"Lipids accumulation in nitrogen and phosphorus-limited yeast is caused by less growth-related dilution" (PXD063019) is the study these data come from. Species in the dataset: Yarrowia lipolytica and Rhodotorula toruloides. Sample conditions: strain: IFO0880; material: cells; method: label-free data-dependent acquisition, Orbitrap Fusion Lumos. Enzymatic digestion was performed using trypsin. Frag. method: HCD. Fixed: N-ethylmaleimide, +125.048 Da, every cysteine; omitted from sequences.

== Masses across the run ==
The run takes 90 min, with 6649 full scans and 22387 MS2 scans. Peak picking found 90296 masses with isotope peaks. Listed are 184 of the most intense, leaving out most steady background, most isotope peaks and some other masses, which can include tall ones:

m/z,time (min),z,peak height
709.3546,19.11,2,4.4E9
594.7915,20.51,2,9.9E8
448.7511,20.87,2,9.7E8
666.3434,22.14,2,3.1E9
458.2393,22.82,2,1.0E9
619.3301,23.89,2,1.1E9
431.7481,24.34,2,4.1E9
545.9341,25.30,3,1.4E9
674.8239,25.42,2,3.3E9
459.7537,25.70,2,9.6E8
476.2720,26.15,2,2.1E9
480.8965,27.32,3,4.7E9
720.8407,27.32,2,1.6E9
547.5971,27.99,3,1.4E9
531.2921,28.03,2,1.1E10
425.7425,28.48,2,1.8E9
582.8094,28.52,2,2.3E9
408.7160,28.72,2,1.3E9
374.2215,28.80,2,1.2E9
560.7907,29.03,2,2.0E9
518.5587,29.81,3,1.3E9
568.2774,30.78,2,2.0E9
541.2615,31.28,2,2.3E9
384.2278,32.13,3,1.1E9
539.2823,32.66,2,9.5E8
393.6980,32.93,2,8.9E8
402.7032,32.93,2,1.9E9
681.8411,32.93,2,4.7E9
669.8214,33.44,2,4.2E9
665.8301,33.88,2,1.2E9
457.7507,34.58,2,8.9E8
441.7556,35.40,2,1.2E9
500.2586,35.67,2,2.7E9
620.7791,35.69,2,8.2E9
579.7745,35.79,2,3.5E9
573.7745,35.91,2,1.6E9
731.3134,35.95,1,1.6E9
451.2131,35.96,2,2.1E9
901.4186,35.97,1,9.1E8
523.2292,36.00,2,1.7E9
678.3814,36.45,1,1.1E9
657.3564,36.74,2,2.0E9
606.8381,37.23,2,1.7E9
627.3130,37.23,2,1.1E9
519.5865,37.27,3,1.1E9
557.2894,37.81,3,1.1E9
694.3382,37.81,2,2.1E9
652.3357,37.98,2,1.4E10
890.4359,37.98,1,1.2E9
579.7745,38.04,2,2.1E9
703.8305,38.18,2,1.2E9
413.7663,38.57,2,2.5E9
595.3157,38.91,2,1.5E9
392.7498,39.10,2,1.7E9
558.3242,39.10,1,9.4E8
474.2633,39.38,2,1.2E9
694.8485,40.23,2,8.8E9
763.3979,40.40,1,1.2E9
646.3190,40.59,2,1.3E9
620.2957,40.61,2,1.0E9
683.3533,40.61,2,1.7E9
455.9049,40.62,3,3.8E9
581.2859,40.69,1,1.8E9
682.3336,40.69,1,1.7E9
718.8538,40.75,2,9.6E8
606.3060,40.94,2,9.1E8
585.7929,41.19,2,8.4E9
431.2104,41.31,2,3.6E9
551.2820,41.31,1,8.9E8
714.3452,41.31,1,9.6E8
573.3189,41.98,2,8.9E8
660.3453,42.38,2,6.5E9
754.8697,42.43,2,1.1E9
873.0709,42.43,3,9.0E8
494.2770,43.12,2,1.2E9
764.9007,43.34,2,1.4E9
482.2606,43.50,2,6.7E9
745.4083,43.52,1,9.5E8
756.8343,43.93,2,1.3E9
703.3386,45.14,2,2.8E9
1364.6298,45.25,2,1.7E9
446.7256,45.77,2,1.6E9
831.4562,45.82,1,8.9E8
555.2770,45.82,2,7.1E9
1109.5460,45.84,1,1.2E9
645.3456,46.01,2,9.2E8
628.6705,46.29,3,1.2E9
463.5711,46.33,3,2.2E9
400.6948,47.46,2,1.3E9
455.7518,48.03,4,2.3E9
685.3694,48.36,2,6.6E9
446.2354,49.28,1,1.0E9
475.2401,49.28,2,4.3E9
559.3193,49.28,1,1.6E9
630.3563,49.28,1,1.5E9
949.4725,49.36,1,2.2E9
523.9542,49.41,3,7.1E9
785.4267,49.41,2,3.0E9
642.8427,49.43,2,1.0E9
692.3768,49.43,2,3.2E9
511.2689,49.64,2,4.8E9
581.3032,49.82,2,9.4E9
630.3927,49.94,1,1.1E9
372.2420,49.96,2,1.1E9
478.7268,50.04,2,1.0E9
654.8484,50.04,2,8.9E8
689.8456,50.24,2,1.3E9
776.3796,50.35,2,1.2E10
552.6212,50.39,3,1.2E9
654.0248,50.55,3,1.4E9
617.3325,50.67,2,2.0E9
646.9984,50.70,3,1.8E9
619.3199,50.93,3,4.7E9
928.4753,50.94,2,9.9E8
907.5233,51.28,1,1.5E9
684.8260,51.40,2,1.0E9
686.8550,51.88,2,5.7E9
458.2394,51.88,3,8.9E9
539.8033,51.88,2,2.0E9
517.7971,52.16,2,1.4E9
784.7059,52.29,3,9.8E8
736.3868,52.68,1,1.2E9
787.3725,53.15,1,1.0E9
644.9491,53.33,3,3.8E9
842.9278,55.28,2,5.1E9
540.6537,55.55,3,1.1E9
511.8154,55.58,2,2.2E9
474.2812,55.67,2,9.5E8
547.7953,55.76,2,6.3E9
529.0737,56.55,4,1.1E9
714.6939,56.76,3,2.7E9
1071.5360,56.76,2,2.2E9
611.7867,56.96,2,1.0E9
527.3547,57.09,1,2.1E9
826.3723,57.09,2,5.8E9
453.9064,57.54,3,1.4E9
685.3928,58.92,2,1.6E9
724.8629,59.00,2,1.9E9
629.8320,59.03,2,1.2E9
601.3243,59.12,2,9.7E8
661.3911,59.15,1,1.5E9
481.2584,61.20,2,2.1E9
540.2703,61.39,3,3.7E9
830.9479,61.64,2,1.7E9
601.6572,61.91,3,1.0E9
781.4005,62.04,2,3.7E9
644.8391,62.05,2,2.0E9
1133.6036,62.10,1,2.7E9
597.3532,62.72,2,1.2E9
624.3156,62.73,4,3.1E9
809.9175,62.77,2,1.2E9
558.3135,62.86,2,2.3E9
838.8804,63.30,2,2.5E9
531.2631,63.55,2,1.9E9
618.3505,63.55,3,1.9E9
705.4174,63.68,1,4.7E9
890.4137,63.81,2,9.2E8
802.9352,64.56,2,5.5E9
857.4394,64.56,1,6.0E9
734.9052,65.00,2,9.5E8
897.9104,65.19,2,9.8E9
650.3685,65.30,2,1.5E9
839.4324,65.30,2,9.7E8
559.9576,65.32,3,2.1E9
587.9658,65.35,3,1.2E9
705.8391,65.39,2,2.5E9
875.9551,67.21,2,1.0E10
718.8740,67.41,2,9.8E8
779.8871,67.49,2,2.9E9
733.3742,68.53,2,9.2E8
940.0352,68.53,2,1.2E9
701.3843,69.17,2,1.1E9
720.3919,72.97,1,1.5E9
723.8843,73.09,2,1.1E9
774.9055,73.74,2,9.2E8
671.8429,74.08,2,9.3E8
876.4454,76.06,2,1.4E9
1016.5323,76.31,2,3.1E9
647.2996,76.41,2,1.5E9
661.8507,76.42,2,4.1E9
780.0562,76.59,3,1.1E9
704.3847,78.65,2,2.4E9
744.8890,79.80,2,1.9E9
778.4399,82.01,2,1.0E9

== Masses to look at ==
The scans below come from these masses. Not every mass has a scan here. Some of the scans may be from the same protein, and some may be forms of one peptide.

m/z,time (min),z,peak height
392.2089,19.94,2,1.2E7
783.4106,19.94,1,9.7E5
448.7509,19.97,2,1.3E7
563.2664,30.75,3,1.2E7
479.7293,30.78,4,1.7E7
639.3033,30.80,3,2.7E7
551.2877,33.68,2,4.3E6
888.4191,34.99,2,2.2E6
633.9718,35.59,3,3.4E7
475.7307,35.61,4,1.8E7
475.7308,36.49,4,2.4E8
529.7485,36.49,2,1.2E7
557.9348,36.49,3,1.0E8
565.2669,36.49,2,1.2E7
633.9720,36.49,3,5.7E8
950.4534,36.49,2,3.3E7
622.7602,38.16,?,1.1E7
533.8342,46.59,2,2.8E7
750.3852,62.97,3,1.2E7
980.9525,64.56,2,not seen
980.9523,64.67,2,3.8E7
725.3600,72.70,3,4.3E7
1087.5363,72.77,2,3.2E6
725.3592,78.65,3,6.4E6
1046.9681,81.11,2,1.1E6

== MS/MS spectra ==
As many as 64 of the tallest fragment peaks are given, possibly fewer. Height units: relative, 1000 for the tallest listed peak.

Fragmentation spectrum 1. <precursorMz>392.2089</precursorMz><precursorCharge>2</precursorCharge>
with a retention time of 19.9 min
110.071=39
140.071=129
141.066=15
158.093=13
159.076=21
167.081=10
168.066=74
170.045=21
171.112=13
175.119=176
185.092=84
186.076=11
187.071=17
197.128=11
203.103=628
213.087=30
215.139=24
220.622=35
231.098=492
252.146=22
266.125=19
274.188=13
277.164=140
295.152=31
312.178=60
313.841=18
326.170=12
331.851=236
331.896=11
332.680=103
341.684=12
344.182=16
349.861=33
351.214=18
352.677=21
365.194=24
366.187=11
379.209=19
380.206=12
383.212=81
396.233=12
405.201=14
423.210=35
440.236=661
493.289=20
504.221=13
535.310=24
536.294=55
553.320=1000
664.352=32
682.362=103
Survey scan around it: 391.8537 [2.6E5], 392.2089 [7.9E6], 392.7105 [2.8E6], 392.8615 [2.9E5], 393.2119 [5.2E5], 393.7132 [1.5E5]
Assignment: TELGAHR [0.99]
Marked peaks:
553.320 y5
440.236 y4
203.103 a2
231.098 b2
175.119 y1
277.164 y5++
332.680 y6-H2O++
682.362 y6
383.212 y3
312.178 y2
536.294 y5-NH3
110.071 immonium H
220.622 y4++
423.210 y4-NH3
664.352 y6-H2O
295.152 y2-NH3
213.087 b2-H2O
379.209 int(LGAH)
266.125 int(GAH)
344.182 b3
171.112 int(LG)
158.093 y1-NH3
341.684 y6++
326.170 b3-H2O
366.187 y3-NH3

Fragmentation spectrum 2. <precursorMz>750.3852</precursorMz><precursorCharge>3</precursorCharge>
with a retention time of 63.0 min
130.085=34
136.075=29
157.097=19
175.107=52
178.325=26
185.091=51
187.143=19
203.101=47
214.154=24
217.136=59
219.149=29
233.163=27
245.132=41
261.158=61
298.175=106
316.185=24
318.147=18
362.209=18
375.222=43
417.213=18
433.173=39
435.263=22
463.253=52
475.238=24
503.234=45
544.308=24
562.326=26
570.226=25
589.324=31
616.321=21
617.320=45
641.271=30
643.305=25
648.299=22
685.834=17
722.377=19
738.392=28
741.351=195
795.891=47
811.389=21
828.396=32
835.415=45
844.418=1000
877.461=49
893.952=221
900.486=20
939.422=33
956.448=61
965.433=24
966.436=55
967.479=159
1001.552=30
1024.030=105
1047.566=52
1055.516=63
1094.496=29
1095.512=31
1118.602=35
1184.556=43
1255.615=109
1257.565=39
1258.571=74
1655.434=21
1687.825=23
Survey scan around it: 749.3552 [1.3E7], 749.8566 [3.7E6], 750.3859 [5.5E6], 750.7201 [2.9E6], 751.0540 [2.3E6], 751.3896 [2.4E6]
Assignment: TTLFVPGYDHAGISTQSVVEK [0.90]
Marked peaks:
844.418 y16++
893.952 y17++
967.479 y18++
298.175 b3-H2O
1024.030 y19++
261.158 int(LF)
1047.566 y10
175.107 a2
463.253 b4
185.091 b2-H2O
877.461 y8
203.101 b2
795.891 y15++
835.415 y16-H2O++
1184.556 b11-H2O
375.222 y3
433.173 int(PGYD)
1118.602 y11
130.085 y1-NH3
641.271 int(PGYDHA)
136.075 immonium Y
233.163 int(LF-CO)
562.326 b5
570.226 int(PGYDH)
544.308 b5-H2O
316.185 b3
1687.825 y16
435.263 a4
417.213 int(VPGY)
362.209 int(TLF)
318.147 int(PGY)

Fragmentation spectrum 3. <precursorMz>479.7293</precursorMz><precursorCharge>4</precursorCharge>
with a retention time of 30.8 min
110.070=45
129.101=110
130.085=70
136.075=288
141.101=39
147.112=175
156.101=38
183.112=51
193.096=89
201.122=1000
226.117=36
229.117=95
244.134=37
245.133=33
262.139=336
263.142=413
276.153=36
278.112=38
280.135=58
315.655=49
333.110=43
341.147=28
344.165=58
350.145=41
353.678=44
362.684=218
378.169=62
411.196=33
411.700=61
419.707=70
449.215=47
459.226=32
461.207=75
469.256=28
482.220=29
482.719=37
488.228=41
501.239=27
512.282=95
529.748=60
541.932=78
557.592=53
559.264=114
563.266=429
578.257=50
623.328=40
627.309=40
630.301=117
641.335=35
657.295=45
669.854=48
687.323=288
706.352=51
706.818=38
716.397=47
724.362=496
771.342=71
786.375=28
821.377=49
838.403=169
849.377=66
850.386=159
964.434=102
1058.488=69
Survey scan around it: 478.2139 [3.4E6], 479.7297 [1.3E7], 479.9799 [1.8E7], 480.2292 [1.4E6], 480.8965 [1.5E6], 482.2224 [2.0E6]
Assignment: DLSRPM[Oxidation]AAGYNPDHVEK [0.99]
Marked peaks:
201.122 a2
724.362 y6
563.266 y15+++
136.075 immonium Y
362.684 y6++
147.112 y1
838.403 y7
129.101 y1-H2O
512.282 y4
229.117 b2
771.342 b14++
419.707 y7++
130.085 y1-NH3
1058.488 y9
529.748 y9++
706.352 y6-H2O
578.257 int(PDHVE)
821.377 y7-NH3
449.215 b9-H2O++
110.070 immonium H
353.678 y6-H2O++
488.228 int(SRPM[Oxidation])
350.145 int(PDH)
627.309 y5
278.112 int(YN)
276.153 y2
411.196 y7-NH3++
482.220 y13+++
501.239 y8++

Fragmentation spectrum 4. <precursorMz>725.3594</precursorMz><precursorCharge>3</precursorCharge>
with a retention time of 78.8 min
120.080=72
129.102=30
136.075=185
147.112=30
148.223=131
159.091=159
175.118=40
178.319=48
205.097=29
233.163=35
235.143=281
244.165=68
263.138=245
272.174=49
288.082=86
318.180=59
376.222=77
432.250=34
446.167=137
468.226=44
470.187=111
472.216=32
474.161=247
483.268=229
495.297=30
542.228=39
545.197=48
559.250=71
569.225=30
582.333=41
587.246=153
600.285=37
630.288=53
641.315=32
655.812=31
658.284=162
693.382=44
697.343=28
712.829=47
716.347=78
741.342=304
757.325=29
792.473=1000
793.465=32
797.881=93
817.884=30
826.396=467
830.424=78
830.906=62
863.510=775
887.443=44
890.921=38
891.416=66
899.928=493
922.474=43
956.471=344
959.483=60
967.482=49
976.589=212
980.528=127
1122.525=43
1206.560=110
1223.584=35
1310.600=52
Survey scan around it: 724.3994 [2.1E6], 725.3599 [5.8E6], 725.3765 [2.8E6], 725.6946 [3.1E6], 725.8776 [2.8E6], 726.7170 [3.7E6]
Assignment: YVIFGLGNSTYEHFNAVSR [0.99]
Marked peaks:
899.928 y16++
826.396 y15++
956.471 y17++
741.342 b13++
235.143 a2
263.138 b2
136.075 immonium Y
1206.560 y10-NH3
797.881 y14++
830.424 y7
376.222 b3
120.080 immonium F
891.416 y16-NH3++
959.483 y8
318.180 int(IFG)
1310.600 y11
712.829 y12++
1122.525 y9
175.118 y1
890.921 y16-H2O++
600.285 y16+++
1223.584 y10
432.250 y4
655.812 y11++
817.884 y15-NH3++
205.097 int(FG)

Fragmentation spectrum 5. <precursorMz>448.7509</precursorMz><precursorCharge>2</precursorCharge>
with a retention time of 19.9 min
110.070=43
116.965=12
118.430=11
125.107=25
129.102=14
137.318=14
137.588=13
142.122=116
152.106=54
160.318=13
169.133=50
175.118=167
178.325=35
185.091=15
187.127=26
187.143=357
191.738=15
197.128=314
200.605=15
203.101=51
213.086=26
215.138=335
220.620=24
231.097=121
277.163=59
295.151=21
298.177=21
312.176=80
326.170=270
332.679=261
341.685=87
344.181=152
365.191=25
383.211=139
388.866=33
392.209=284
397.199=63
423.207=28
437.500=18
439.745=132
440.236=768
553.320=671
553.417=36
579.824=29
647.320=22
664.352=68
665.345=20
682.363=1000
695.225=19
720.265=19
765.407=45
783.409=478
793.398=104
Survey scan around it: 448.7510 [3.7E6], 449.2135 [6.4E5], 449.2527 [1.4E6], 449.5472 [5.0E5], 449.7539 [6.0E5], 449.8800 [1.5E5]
Relative to scan 1, this peptide measures about 113.08 Da heavier. The two peak together, so the shorter may have broken off the longer in the ion source. Recurring here: scan 1's y2, y3, y4, y4++, y5, y5++, y6 and y6++. Moved by the same mass: that scan's b2 to 344.181 (b3 here).
Assignment: LTELGAHR [0.99]
Marked peaks:
682.363 y6
440.236 y4
553.320 y5
783.409 y7
187.143 a2
215.138 b2
197.128 b2-H2O
392.209 y7++
326.170 b3-H2O
332.679 y6-H2O++
175.118 y1
344.181 b3
383.211 y3
439.745 precursor-H2O++
231.097 int(TE)
341.685 y6++
312.176 y2
664.352 y6-H2O
277.163 y5++
203.101 int(TE-CO)
765.407 y7-H2O
110.070 immonium H
423.207 y4-NH3
213.086 int(TE-H2O)
220.620 y4++
295.151 y2-NH3

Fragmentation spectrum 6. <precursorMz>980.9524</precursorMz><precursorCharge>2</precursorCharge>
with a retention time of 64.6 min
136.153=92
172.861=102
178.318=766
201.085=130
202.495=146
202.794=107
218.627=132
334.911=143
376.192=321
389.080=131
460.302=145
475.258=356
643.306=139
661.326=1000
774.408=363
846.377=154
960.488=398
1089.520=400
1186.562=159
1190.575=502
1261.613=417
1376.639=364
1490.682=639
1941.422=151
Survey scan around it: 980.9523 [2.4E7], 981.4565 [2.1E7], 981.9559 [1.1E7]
Assignment: AAAEQNDATEWIGEVSGGR [0.99]
Marked peaks:
661.326 y7
1490.682 y14
1190.575 y11
1261.613 y12
1089.520 y10
960.488 y9
1376.639 y13
774.408 y8
475.258 y5
376.192 y4
201.085 int(AE)

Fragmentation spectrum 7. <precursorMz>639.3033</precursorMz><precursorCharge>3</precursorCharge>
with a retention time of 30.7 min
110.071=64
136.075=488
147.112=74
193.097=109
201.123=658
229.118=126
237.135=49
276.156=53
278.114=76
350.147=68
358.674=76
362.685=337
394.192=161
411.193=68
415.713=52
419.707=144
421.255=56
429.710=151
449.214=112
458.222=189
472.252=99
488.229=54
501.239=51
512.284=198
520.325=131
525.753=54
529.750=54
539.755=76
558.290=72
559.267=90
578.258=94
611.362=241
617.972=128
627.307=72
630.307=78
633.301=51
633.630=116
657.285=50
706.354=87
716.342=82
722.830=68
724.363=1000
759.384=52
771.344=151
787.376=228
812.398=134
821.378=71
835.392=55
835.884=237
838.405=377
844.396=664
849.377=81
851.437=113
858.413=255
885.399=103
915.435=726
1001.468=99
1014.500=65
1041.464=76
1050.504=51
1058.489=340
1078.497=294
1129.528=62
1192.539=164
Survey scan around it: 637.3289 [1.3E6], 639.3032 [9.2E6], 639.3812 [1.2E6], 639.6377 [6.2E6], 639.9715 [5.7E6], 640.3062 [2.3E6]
The same neutral mass as scan 3, at another charge and at about the same time. Recurring here: that scan's y5, y6, y6++, y7, y7++, y8++, y9 and y9++.
Assignment: DLSRPM[Oxidation]AAGYNPDHVEK [0.99]
Marked peaks:
724.363 y6
915.435 b9
844.396 y15++
201.123 a2
136.075 immonium Y
838.405 y7
1058.489 y9
362.685 y6++
1078.497 b10
858.413 b8
835.884 y15-NH3++
787.376 b7
512.284 y4
458.222 b9++
1192.539 b11
394.192 b7++
429.710 b8++
771.344 b14++
419.707 y7++
812.398 y15-CH4SO++
617.972 precursor-CH4SO+++
229.118 b2
633.630 precursor-NH3+++
851.437 b9-CH4SO
449.214 b9-H2O++
885.399 b16++
472.252 b4
1001.468 y8
578.258 int(PDHVE)
706.354 y6-H2O
716.342 b6
539.755 b10++
358.674 b6++
1041.464 y9-NH3
278.114 int(YN)
147.112 y1
627.307 y5
821.378 y7-NH3
350.147 int(PDH)
411.193 y7-NH3++
722.830 y13++
1014.500 b10-CH4SO
110.071 immonium H
1129.528 y10
835.392 y15-H2O++
488.229 int(SRPM[Oxidation])
529.750 y9++
276.156 y2
759.384 a7
501.239 y8++
633.301 precursor-H2O+++
1050.504 a10
237.135 int(HV)

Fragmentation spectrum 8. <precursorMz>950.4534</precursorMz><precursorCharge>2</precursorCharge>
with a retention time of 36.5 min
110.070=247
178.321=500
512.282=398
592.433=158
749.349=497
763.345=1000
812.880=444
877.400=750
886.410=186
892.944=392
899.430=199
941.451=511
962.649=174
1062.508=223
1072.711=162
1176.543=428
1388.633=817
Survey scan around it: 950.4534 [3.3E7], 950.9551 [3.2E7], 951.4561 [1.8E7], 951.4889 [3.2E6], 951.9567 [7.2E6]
Relative to scan 7, the neutral mass is about 16.00 Da lighter. The peaks in common include scan 7's y4. Moved by the same mass, divided by the ion's charge: that scan's b9 to 899.430, b10 to 1062.508, b11 to 1176.543, b14++ to 763.345, b16++ to 877.400.
Assignment: DLSRPMAAGYNPDHVEK [0.99]
Marked peaks:
763.345 b14++
1388.633 b13
877.400 b16++
941.451 precursor-H2O++
812.880 b15++
1176.543 b11
512.282 y4
892.944 y16++
110.070 immonium H
1062.508 b10
899.430 b9

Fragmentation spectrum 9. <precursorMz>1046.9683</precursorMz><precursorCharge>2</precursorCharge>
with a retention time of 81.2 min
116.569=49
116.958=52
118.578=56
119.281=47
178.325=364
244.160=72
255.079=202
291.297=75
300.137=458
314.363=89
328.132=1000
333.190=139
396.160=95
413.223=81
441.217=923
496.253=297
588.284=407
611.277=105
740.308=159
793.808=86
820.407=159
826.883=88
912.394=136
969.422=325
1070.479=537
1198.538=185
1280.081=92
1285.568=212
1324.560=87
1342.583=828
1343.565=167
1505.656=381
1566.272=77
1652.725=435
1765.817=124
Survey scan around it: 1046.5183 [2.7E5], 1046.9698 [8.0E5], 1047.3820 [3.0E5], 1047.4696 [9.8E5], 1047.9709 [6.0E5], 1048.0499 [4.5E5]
Assignment: CVIFYGSQTGTAEDYGTR [0.99]
Marked peaks:
328.132 b2
441.217 b3
1342.583 y13
1070.479 y10
300.137 a2
1652.725 y15
588.284 b4
1505.656 y14
969.422 y9
496.253 y4
1285.568 y12
1198.538 y11
740.308 y6
333.190 y3
912.394 y8
1765.817 y16
611.277 y5
1324.560 y13-H2O
413.223 a3

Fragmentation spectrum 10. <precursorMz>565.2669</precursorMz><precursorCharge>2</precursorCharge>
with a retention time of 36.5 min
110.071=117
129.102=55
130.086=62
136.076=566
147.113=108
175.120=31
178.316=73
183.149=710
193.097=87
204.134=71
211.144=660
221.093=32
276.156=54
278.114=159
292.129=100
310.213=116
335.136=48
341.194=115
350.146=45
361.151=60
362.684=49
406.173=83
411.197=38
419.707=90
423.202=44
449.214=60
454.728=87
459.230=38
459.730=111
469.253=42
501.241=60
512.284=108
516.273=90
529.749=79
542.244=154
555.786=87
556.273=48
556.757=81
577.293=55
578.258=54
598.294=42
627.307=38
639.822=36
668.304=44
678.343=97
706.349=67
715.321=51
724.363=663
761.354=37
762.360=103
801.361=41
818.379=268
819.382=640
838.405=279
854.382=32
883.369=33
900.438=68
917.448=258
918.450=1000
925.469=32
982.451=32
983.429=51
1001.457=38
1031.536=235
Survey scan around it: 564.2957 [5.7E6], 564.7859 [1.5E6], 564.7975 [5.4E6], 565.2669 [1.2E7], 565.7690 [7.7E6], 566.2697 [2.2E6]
Relative to scan 8, this peptide measures about 770.37 Da lighter. The two peak together, so the shorter may have broken off the longer in the ion source. Shared peaks include scan 8's y4. Shifted by that mass: scan 8's b10 to 292.129 (b3 here), b11 to 406.173 (b4 here).
Assignment: AGYNPDHVEK [0.99]
Marked peaks:
724.363 y6
136.076 immonium Y
838.405 y7
110.071 immonium H
147.113 y1
512.284 y4
292.129 b3
419.707 y7++
406.173 b4
556.757 precursor-NH3++
529.749 y9++
706.349 y6-H2O
130.086 y1-NH3
501.241 y8++
449.214 int(PDHV)
129.102 y1-H2O
578.258 int(PDHVE)
276.156 y2
983.429 b9
362.684 y6++
335.136 int(GYN)
350.146 int(PDH)
411.197 y7-NH3++
627.307 y5
854.382 b8

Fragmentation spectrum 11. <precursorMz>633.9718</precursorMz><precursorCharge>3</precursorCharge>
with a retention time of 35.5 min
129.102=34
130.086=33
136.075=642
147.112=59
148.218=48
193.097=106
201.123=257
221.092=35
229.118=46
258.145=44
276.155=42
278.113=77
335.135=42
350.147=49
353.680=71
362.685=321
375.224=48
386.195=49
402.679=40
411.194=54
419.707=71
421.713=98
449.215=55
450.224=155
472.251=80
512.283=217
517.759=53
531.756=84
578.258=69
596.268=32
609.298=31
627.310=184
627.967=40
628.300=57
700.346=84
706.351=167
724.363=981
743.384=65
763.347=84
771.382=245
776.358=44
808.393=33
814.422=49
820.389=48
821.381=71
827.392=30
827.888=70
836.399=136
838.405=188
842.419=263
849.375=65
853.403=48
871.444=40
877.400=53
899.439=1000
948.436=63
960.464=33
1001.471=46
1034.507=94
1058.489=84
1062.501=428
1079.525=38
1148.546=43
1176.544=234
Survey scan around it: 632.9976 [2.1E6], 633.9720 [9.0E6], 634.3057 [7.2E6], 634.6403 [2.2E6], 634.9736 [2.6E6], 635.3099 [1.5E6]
The same neutral mass as scan 8, at another charge. Recurring here: that scan's b9, b10, b11, b14++, b16++ and y4.
Assignment: DLSRPMAAGYNPDHVEK [0.99]
Marked peaks:
899.439 b9
724.363 y6
136.075 immonium Y
1062.501 b10
362.685 y6++
842.419 b8
201.123 a2
771.382 b7
1176.544 b11
512.283 y4
838.405 y7
627.310 y5
706.351 y6-H2O
450.224 b9++
836.399 y15++
193.097 int(GY-CO)
421.713 b8++
1034.507 a10
763.347 b14++
700.346 b6
531.756 b10++
1058.489 y9
472.251 b4
278.113 int(YN)
821.381 y7-NH3
353.680 y6-H2O++
419.707 y7++
827.888 y15-NH3++
578.258 int(PDHVE)
743.384 a7
147.112 y1
628.300 precursor-NH3+++
449.215 int(PDHV)
411.194 y7-NH3++
877.400 b16++
350.147 int(PDH)
386.195 b7++
814.422 a8
820.389 y7-H2O
375.224 y3
229.118 b2
1001.471 y8
258.145 y2-H2O
1148.546 a11
276.155 y2
335.135 int(GYN)
871.444 a9
627.967 precursor-H2O+++
221.092 int(GY)
129.102 y1-H2O
130.086 y1-NH3
609.298 y5-H2O
827.392 y15-H2O++

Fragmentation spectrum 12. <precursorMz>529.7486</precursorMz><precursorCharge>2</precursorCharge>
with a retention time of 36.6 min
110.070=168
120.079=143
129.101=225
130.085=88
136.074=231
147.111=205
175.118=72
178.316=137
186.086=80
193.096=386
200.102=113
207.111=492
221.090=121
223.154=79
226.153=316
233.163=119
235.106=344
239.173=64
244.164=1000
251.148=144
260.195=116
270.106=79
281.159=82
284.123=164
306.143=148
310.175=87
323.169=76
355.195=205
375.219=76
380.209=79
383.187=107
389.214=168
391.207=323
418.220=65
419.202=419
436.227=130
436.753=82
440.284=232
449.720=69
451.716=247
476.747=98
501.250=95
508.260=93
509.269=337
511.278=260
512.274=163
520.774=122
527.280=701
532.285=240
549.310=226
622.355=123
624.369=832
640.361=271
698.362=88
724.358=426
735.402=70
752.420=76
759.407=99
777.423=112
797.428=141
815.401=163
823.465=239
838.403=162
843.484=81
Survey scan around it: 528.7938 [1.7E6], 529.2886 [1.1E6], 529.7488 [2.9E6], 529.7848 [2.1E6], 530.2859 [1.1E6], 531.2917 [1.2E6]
Compared with scan 10, the neutral mass is about 71.04 Da lighter. Recurring here: that scan's y1, y4, y6 and y7. Shifted by that mass: scan 10's b3 to 221.090 (b2 here).
Assignment: GYNPDHVEK [0.98]
Marked peaks:
724.358 y6
193.096 a2
136.074 immonium Y
129.101 y1-H2O
147.111 y1
110.070 immonium H
512.274 y4
838.403 y7
221.090 b2
130.085 y1-NH3
375.219 y3

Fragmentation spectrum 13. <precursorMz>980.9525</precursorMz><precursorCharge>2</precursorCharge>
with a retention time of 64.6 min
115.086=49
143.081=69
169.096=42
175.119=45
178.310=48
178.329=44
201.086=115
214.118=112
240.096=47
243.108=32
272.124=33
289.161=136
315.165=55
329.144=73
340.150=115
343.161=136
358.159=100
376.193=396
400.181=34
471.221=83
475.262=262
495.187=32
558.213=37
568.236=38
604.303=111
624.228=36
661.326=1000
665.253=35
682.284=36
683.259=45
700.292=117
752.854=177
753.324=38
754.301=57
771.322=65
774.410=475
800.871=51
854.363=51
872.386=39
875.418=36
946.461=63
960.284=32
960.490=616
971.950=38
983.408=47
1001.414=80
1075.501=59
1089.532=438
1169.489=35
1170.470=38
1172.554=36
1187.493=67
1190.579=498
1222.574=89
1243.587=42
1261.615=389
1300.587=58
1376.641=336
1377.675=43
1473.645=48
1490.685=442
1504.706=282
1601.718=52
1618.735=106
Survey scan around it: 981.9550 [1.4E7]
Same precursor as scan 6 and at about the same time. Recurring here: scan 6's y7, y8, y9, y10, y11, y12, y13 and y14.
Assignment: AAAEQNDATEWIGEVSGGR [0.99]
Marked peaks:
661.326 y7
960.490 y9
1190.579 y11
774.410 y8
1490.685 y14
1089.532 y10
376.193 y4
1261.615 y12
1376.641 y13
475.262 y5
289.161 y3
343.161 b4
700.292 b7
201.086 int(AE)
214.118 b3
604.303 y6
1618.735 y15
471.221 b5
1001.414 b10
329.144 int(AEQ)
143.081 b2
1187.493 b11
771.322 b8
1300.587 b12
754.301 b8-NH3
315.165 a4
1601.718 y15-NH3
854.363 b9-H2O
800.871 y15-H2O++
115.086 a2
1473.645 y14-NH3
983.408 b10-H2O
683.259 b7-NH3
175.119 y1
568.236 b6-NH3
971.950 precursor-H2O++
1170.470 b11-NH3
682.284 b7-H2O
1169.489 b11-H2O
400.181 int(AAEQ)
272.124 int(AAE)
243.108 int(QN)

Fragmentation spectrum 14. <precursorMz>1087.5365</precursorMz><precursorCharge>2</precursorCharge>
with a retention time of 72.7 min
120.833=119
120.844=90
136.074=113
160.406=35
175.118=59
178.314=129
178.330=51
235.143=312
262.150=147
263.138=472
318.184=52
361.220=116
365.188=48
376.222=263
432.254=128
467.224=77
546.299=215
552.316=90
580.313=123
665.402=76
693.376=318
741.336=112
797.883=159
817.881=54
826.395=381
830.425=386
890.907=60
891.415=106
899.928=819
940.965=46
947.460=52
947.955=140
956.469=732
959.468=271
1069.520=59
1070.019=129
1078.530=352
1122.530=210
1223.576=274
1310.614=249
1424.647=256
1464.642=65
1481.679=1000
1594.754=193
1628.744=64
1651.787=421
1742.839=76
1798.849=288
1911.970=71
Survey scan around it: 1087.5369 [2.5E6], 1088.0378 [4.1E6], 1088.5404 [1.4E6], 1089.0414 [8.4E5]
Same neutral mass as scan 4, in a different charge state, but 6 min earlier. The peaks in common include that scan's y8, y9, y10, y11, y14++, y15++, y16++ and y17++.
Assignment: YVIFGLGNSTYEHFNAVSR [0.99]
Marked peaks:
899.928 y16++
956.469 y17++
263.138 b2
1651.787 y15
830.425 y7
826.395 y15++
1078.530 precursor-H2O++
693.376 y6
235.143 a2
1798.849 y16
1223.576 y10
959.468 y8
376.222 b3
1424.647 y12
1310.614 y11
546.299 y5
1122.530 y9
1594.754 y14
797.883 y14++
262.150 y2
947.955 b17-H2O++
432.254 y4
580.313 b5
361.220 y3
136.074 immonium Y
741.336 y13++
891.415 y16-NH3++
552.316 a5
1464.642 y13-NH3
175.118 y1
817.881 y15-NH3++
947.460 y17-H2O++

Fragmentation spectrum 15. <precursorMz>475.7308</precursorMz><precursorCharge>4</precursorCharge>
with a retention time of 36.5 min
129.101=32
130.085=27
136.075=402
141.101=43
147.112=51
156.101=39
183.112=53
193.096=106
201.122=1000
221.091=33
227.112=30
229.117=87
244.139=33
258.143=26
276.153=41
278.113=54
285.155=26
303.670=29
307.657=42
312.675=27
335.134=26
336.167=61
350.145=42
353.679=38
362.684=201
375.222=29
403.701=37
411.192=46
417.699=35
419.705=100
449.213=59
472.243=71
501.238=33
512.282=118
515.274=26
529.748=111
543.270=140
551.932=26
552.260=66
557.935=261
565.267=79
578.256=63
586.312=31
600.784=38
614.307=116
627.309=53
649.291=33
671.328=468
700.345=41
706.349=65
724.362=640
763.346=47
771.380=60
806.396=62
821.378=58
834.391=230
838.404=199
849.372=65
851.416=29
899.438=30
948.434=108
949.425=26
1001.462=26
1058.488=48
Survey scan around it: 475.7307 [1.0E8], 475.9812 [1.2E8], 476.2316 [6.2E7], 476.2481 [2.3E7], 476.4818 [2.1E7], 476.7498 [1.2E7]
The same neutral mass as scan 11, at another charge. The peaks in common include scan 11's y4, y5, y6, y6++, y7, y7++, y8 and y9.
Assignment: DLSRPMAAGYNPDHVEK [0.99]
Marked peaks:
201.122 a2
724.362 y6
136.075 immonium Y
557.935 y15+++
362.684 y6++
838.404 y7
512.282 y4
529.748 y9++
193.096 int(GY-CO)
419.705 y7++
229.117 b2
565.267 y10++
706.349 y6-H2O
578.256 int(PDHVE)
771.380 b7
449.213 int(PDHV)
821.378 y7-NH3
278.113 int(YN)
627.309 y5
147.112 y1
1058.488 y9
763.346 b14++
411.192 y7-NH3++
350.145 int(PDH)
700.345 b6
276.153 y2
600.784 y11++
353.679 y6-H2O++
221.091 int(GY)
244.139 int(SR)
501.238 y8++
129.101 y1-H2O
899.438 b9
375.222 y3
130.085 y1-NH3
335.134 int(GYN)
285.155 b5++
258.143 y2-H2O
1001.462 y8

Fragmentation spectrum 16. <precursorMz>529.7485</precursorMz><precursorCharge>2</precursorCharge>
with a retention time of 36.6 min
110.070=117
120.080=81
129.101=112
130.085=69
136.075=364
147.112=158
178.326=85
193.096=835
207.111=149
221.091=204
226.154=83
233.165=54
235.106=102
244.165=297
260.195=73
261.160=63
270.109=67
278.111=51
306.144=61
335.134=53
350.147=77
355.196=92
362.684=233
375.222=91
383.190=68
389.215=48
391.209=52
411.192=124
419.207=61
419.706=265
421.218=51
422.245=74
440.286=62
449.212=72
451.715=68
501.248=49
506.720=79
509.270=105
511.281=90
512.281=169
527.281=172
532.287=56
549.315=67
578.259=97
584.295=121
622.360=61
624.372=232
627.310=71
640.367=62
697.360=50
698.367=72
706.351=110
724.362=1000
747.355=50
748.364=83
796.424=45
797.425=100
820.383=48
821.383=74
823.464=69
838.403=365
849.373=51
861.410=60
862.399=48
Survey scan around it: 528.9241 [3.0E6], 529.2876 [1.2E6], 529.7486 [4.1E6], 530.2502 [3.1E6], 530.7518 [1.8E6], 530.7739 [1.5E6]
The same precursor as scan 12 and at about the same time. Shared peaks include that scan's b2, y1, y3, y4, y6 and y7.
Assignment: GYNPDHVEK [0.99]
Marked peaks:
724.362 y6
193.096 a2
838.403 y7
136.075 immonium Y
419.706 y7++
362.684 y6++
221.091 b2
512.281 y4
147.112 y1
411.192 y7-NH3++
110.070 immonium H
129.101 y1-H2O
706.351 y6-H2O
578.259 int(PDHVE)
375.222 y3
350.147 int(PDH)
821.383 y7-NH3
449.212 int(PDHV)
627.310 y5
130.085 y1-NH3
335.134 b3
278.111 int(YN)
820.383 y7-H2O

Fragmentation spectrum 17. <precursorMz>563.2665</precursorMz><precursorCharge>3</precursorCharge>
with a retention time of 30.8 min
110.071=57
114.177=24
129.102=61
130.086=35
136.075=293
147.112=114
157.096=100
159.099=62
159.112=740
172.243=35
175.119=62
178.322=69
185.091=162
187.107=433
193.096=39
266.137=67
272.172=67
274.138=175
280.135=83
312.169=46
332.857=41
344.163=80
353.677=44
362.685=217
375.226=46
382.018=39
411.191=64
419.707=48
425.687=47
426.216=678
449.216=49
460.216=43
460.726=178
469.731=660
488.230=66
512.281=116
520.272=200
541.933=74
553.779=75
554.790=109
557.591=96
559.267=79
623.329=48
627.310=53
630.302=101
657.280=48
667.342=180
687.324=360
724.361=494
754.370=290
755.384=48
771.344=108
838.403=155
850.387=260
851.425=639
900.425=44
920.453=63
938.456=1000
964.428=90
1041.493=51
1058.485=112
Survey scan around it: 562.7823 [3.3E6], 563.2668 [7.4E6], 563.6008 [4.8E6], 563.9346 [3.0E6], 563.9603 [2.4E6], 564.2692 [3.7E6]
Relative to scan 7, the neutral mass is about 228.11 Da lighter. The peaks in common include that scan's y1, y4, y5, y6, y6++, y7, y7++ and y9. Moved by the same mass, divided by the ion's charge: scan 7's b6 to 488.230 (b4 here), b7 to 559.267 (b5 here), b7++ to 280.135 (b5++ here), b8 to 630.302 (b6 here), b9 to 687.324 (b7 here).
Assignment: SRPM[Oxidation]AAGYNPDHVEK [0.95]
Marked peaks:
724.361 y6
687.324 b7
136.075 immonium Y
850.387 b8
362.685 y6++
838.403 y7
512.281 y4
147.112 y1
1058.485 y9
771.344 b14++
630.302 b6
557.591 precursor-NH3+++
964.428 b9
280.135 b5++
344.163 b7++
559.267 b5
541.933 precursor-CH4SO+++
488.230 b4
411.191 y7-NH3++
129.102 y1-H2O
110.071 immonium H
627.310 y5
449.216 int(PDHV)
419.707 y7++
657.280 b12++
623.329 b7-CH4SO
375.226 y3
353.677 y6-H2O++
900.425 b9-CH4SO
130.086 y1-NH3

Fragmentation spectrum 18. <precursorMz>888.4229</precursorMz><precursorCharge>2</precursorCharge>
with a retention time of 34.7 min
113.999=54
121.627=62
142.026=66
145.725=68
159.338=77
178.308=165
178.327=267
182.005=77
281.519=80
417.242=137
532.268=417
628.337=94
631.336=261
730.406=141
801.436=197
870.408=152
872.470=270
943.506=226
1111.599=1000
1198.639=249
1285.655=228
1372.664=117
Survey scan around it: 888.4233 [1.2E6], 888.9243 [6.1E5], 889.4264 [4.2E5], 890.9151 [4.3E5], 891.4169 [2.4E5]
Assignment: SDSNSSSPAAAAVVN[Deamidated]GAAAK [0.99]
Marked peaks:
1111.599 y13
532.268 y6
872.470 y10
631.336 y7
1198.639 y14
1285.655 y15
943.506 y11
801.436 y9
730.406 y8
417.242 y5

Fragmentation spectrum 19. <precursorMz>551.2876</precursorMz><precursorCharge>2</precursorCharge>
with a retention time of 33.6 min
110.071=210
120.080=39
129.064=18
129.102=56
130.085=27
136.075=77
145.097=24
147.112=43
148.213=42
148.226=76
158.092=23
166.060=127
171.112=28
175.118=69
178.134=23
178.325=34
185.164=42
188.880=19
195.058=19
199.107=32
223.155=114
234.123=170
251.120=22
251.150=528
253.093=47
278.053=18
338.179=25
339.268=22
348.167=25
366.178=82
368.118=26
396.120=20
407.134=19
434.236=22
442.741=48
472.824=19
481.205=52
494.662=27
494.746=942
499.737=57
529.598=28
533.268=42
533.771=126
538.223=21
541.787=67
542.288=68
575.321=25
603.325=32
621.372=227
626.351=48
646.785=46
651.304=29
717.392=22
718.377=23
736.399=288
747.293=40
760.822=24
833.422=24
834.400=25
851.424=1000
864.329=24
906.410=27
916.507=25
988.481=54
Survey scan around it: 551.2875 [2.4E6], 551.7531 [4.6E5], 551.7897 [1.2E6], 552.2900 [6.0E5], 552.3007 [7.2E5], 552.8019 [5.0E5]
Assignment: LHDDGIIYR [0.99]
Marked peaks:
851.424 y7
494.746 y8++
251.150 b2
736.399 y6
621.372 y5
110.071 immonium H
223.155 a2
366.178 b3
136.075 immonium Y
175.118 y1
542.288 precursor-H2O++
988.481 y8
481.205 b4
253.093 int(HD)
651.304 b6
171.112 int(GI)
368.118 int(HDD)
348.167 b3-H2O
338.179 y2
834.400 y7-NH3
833.422 y7-H2O
158.092 y1-NH3
718.377 y6-H2O
434.236 y3-NH3
538.223 b5

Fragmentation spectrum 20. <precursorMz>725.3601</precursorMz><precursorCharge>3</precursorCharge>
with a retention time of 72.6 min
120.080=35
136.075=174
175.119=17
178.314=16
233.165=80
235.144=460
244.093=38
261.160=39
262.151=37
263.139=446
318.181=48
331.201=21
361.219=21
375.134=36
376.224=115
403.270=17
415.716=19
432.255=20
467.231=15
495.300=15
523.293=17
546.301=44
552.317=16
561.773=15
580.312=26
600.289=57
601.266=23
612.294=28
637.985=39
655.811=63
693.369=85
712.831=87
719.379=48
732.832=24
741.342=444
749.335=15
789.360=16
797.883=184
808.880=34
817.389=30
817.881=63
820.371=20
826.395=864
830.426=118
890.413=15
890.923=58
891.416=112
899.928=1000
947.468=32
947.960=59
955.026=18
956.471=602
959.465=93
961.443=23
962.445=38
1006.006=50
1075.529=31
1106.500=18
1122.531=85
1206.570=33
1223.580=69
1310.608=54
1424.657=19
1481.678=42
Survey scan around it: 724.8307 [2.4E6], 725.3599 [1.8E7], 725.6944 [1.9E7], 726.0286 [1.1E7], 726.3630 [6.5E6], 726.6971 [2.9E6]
Same neutral mass as scan 14, at another charge and at about the same time. Shared peaks include that scan's y9, y10, y11, y12, y14++, y15++, y16++ and y17++.
Assignment: YVIFGLGNSTYEHFNAVSR [0.99]
Marked peaks:
899.928 y16++
826.395 y15++
956.471 y17++
235.144 a2
263.139 b2
797.883 y14++
136.075 immonium Y
830.426 y7
376.224 b3
891.416 y16-NH3++
959.465 y8
712.831 y12++
693.369 y6
1122.531 y9
233.165 int(IF-CO)
1223.580 y10
817.881 y15-NH3++
655.811 y11++
947.960 b17-H2O++
890.923 y16-H2O++
600.289 y16+++
1310.608 y11
1006.006 y18++
318.181 int(IFG)
546.301 y5
637.985 y17+++
261.160 int(IF)
262.151 y2
120.080 immonium F
947.468 y17-H2O++
817.389 y15-H2O++
612.294 y10++
580.312 b5
361.219 y3
432.255 y4
1424.657 y12
415.716 y7++
175.119 y1
523.293 b4
552.317 a5
561.773 y9++
495.300 a4

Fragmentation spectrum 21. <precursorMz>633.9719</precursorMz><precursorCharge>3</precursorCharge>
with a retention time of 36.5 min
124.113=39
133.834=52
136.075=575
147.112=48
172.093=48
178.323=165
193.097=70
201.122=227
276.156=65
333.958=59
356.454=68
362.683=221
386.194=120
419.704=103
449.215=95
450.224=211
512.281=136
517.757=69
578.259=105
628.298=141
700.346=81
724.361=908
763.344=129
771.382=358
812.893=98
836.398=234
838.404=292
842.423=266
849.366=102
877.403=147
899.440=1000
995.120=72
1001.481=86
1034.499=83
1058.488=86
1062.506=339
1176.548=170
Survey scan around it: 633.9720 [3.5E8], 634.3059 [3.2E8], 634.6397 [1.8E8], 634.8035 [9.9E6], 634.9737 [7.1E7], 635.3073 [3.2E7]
Same neutral mass as scan 15, at another charge and at about the same time. Shared peaks include that scan's y1, y2, y4, y6, y6++, y7, y7++ and y9.
Assignment: DLSRPMAAGYNPDHVEK [0.99]
Marked peaks:
899.440 b9
724.361 y6
136.075 immonium Y
771.382 b7
1062.506 b10
838.404 y7
842.423 b8
836.398 y15++
201.122 a2
362.683 y6++
450.224 b9++
1176.548 b11
877.403 b16++
628.298 precursor-NH3+++
512.281 y4
763.344 b14++
386.194 b7++
578.259 int(PDHVE)
419.704 y7++
449.215 int(PDHV)
1058.488 y9
700.346 b6
276.156 y2
147.112 y1

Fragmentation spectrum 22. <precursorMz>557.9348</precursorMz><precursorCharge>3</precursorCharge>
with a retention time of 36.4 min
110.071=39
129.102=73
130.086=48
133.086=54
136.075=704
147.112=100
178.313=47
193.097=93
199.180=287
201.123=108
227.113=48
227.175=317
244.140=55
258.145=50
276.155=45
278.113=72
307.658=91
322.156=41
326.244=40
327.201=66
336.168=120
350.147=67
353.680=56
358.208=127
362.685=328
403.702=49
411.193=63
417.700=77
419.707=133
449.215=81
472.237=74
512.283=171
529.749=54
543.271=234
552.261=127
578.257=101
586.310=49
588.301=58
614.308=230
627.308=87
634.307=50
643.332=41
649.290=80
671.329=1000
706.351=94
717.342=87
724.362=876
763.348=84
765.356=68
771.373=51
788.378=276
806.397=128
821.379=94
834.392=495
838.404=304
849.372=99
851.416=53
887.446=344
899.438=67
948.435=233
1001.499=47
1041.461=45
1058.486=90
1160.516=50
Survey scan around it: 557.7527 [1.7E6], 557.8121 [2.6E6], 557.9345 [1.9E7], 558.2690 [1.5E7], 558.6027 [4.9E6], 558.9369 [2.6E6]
Compared with scan 17, this peptide measures about 16.00 Da lighter. Recurring here: that scan's y1, y4, y5, y6, y6++, y7, y7++ and y9. Shifted by that mass, divided by the ion's charge: scan 17's b4 to 472.237, b5 to 543.271, b6 to 614.308, b7 to 671.329, b7++ to 336.168.
Assignment: SRPMAAGYNPDHVEK [0.99]
Marked peaks:
671.329 b7
724.362 y6
136.075 immonium Y
834.392 b8
362.685 y6++
838.404 y7
543.271 b5
948.435 b9
614.308 b6
512.283 y4
419.707 y7++
806.397 a8
552.261 precursor-NH3+++
336.168 b7++
578.257 int(PDHVE)
147.112 y1
821.379 y7-NH3
706.351 y6-H2O
307.658 b6++
1058.486 y9
627.308 y5
763.348 b14++
449.215 int(PDHV)
649.290 b12++
417.700 b8++
472.237 b4
129.102 y1-H2O
278.113 int(YN)
350.147 int(PDH)
411.193 y7-NH3++
353.680 y6-H2O++
244.140 b2
529.749 y9++
258.145 y2-H2O
1160.516 b11
586.310 a6
130.086 y1-NH3
227.113 b2-NH3
276.155 y2
1041.461 y9-NH3
643.332 a7
110.071 immonium H

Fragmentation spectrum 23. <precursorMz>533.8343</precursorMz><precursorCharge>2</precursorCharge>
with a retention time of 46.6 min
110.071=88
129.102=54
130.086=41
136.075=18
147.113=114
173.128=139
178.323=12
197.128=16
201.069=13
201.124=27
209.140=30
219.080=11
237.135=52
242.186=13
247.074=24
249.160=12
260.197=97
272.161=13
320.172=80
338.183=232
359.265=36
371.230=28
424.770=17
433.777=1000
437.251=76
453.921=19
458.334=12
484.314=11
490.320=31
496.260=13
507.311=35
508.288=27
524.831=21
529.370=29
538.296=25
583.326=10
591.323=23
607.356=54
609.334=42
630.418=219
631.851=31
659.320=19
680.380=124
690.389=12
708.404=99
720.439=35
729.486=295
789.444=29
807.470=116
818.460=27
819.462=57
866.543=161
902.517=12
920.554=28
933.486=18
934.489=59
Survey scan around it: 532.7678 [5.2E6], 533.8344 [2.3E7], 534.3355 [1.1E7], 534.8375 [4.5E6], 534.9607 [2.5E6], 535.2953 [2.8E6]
Assignment: SIHVTAVVLK [0.99]
Marked peaks:
433.777 y8++
729.486 y7
338.183 b3
630.418 y6
866.543 y8
173.128 a2
807.470 b8
147.113 y1
708.404 b7
260.197 y2
110.071 immonium H
320.172 b3-H2O
437.251 b4
129.102 y1-H2O
237.135 int(HV)
609.334 b6
130.086 y1-NH3
359.265 y3
490.320 y9++
209.140 int(HV-CO)
529.370 y5
920.554 b9
371.230 int(VTAV)
201.124 b2
538.296 b5
591.323 b6-H2O
524.831 precursor-H2O++
424.770 y8-H2O++
242.186 y2-H2O
272.161 int(VTA)
458.334 y4
690.389 b7-H2O

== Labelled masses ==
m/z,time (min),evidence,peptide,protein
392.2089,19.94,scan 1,TELGAHR,NADPH--cytochrome P450 reductase (A0A2T0AE44)
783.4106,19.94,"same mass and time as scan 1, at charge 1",TELGAHR,NADPH--cytochrome P450 reductase (A0A2T0AE44)
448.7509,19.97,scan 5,LTELGAHR,NADPH--cytochrome P450 reductase (A0A2T0AE44)
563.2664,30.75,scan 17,SRPM[Oxidation]AAGYNPDHVEK,"Valine--tRNA ligase, mitochondrial (A0A2T0A3L0)"
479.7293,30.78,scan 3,DLSRPM[Oxidation]AAGYNPDHVEK,"Valine--tRNA ligase, mitochondrial (A0A2T0A3L0)"
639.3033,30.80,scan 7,DLSRPM[Oxidation]AAGYNPDHVEK,"Valine--tRNA ligase, mitochondrial (A0A2T0A3L0)"
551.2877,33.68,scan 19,LHDDGIIYR,"Valine--tRNA ligase, mitochondrial (A0A2T0A3L0)"
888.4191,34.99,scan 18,SDSNSSSPAAAAVVN[Deamidated]GAAAK,NADPH--cytochrome P450 reductase (A0A2T0AE44)
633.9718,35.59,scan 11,DLSRPMAAGYNPDHVEK,"Valine--tRNA ligase, mitochondrial (A0A2T0A3L0)"
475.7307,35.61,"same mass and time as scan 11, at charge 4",DLSRPMAAGYNPDHVEK,"Valine--tRNA ligase, mitochondrial (A0A2T0A3L0)"
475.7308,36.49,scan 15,DLSRPMAAGYNPDHVEK,"Valine--tRNA ligase, mitochondrial (A0A2T0A3L0)"
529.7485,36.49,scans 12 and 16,GYNPDHVEK,"Valine--tRNA ligase, mitochondrial (A0A2T0A3L0)"
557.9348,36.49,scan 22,SRPMAAGYNPDHVEK,"Valine--tRNA ligase, mitochondrial (A0A2T0A3L0)"
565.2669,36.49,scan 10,AGYNPDHVEK,"Valine--tRNA ligase, mitochondrial (A0A2T0A3L0)"
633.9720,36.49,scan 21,DLSRPMAAGYNPDHVEK,"Valine--tRNA ligase, mitochondrial (A0A2T0A3L0)"
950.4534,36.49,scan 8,DLSRPMAAGYNPDHVEK,"Valine--tRNA ligase, mitochondrial (A0A2T0A3L0)"
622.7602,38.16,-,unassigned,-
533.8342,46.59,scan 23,SIHVTAVVLK,NADPH--cytochrome P450 reductase (A0A2T0AE44)
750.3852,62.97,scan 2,TTLFVPGYDHAGISTQSVVEK,"Valine--tRNA ligase, mitochondrial (A0A2T0A3L0)"
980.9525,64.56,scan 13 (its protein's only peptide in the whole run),AAAEQNDATEWIGEVSGGR,Origin recognition complex subunit 1 (A0A0K3CFZ7) (rests on one peptide)
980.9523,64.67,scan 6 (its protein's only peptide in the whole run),AAAEQNDATEWIGEVSGGR,Origin recognition complex subunit 1 (A0A0K3CFZ7) (rests on one peptide)
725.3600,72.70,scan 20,YVIFGLGNSTYEHFNAVSR,NADPH--cytochrome P450 reductase (A0A2T0AE44)
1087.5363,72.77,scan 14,YVIFGLGNSTYEHFNAVSR,NADPH--cytochrome P450 reductase (A0A2T0AE44)
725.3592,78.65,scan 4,YVIFGLGNSTYEHFNAVSR,NADPH--cytochrome P450 reductase (A0A2T0AE44)
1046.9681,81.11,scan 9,CVIFYGSQTGTAEDYGTR,NADPH--cytochrome P450 reductase (A0A2T0AE44)

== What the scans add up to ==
- Scans 1, 4, 5, 9, 14, 18, 20 and 23: 6 peptides of NADPH--cytochrome P450 reductase (AAT19DRAFT_13286, A0A2T0AE44). These scans cover residues 26-45, 72-89, 164-182, 188-195 and 464-473 of its 739 residues.
- Scans 2, 3, 7, 8, 10, 11, 12, 15, 16, 17, 19, 21 and 22: 6 peptides of Valine--tRNA ligase, mitochondrial (AAT19DRAFT_16528, A0A2T0A3L0). These scans cover residues 134-150, 240-260 and 328-336 of its 1129 residues.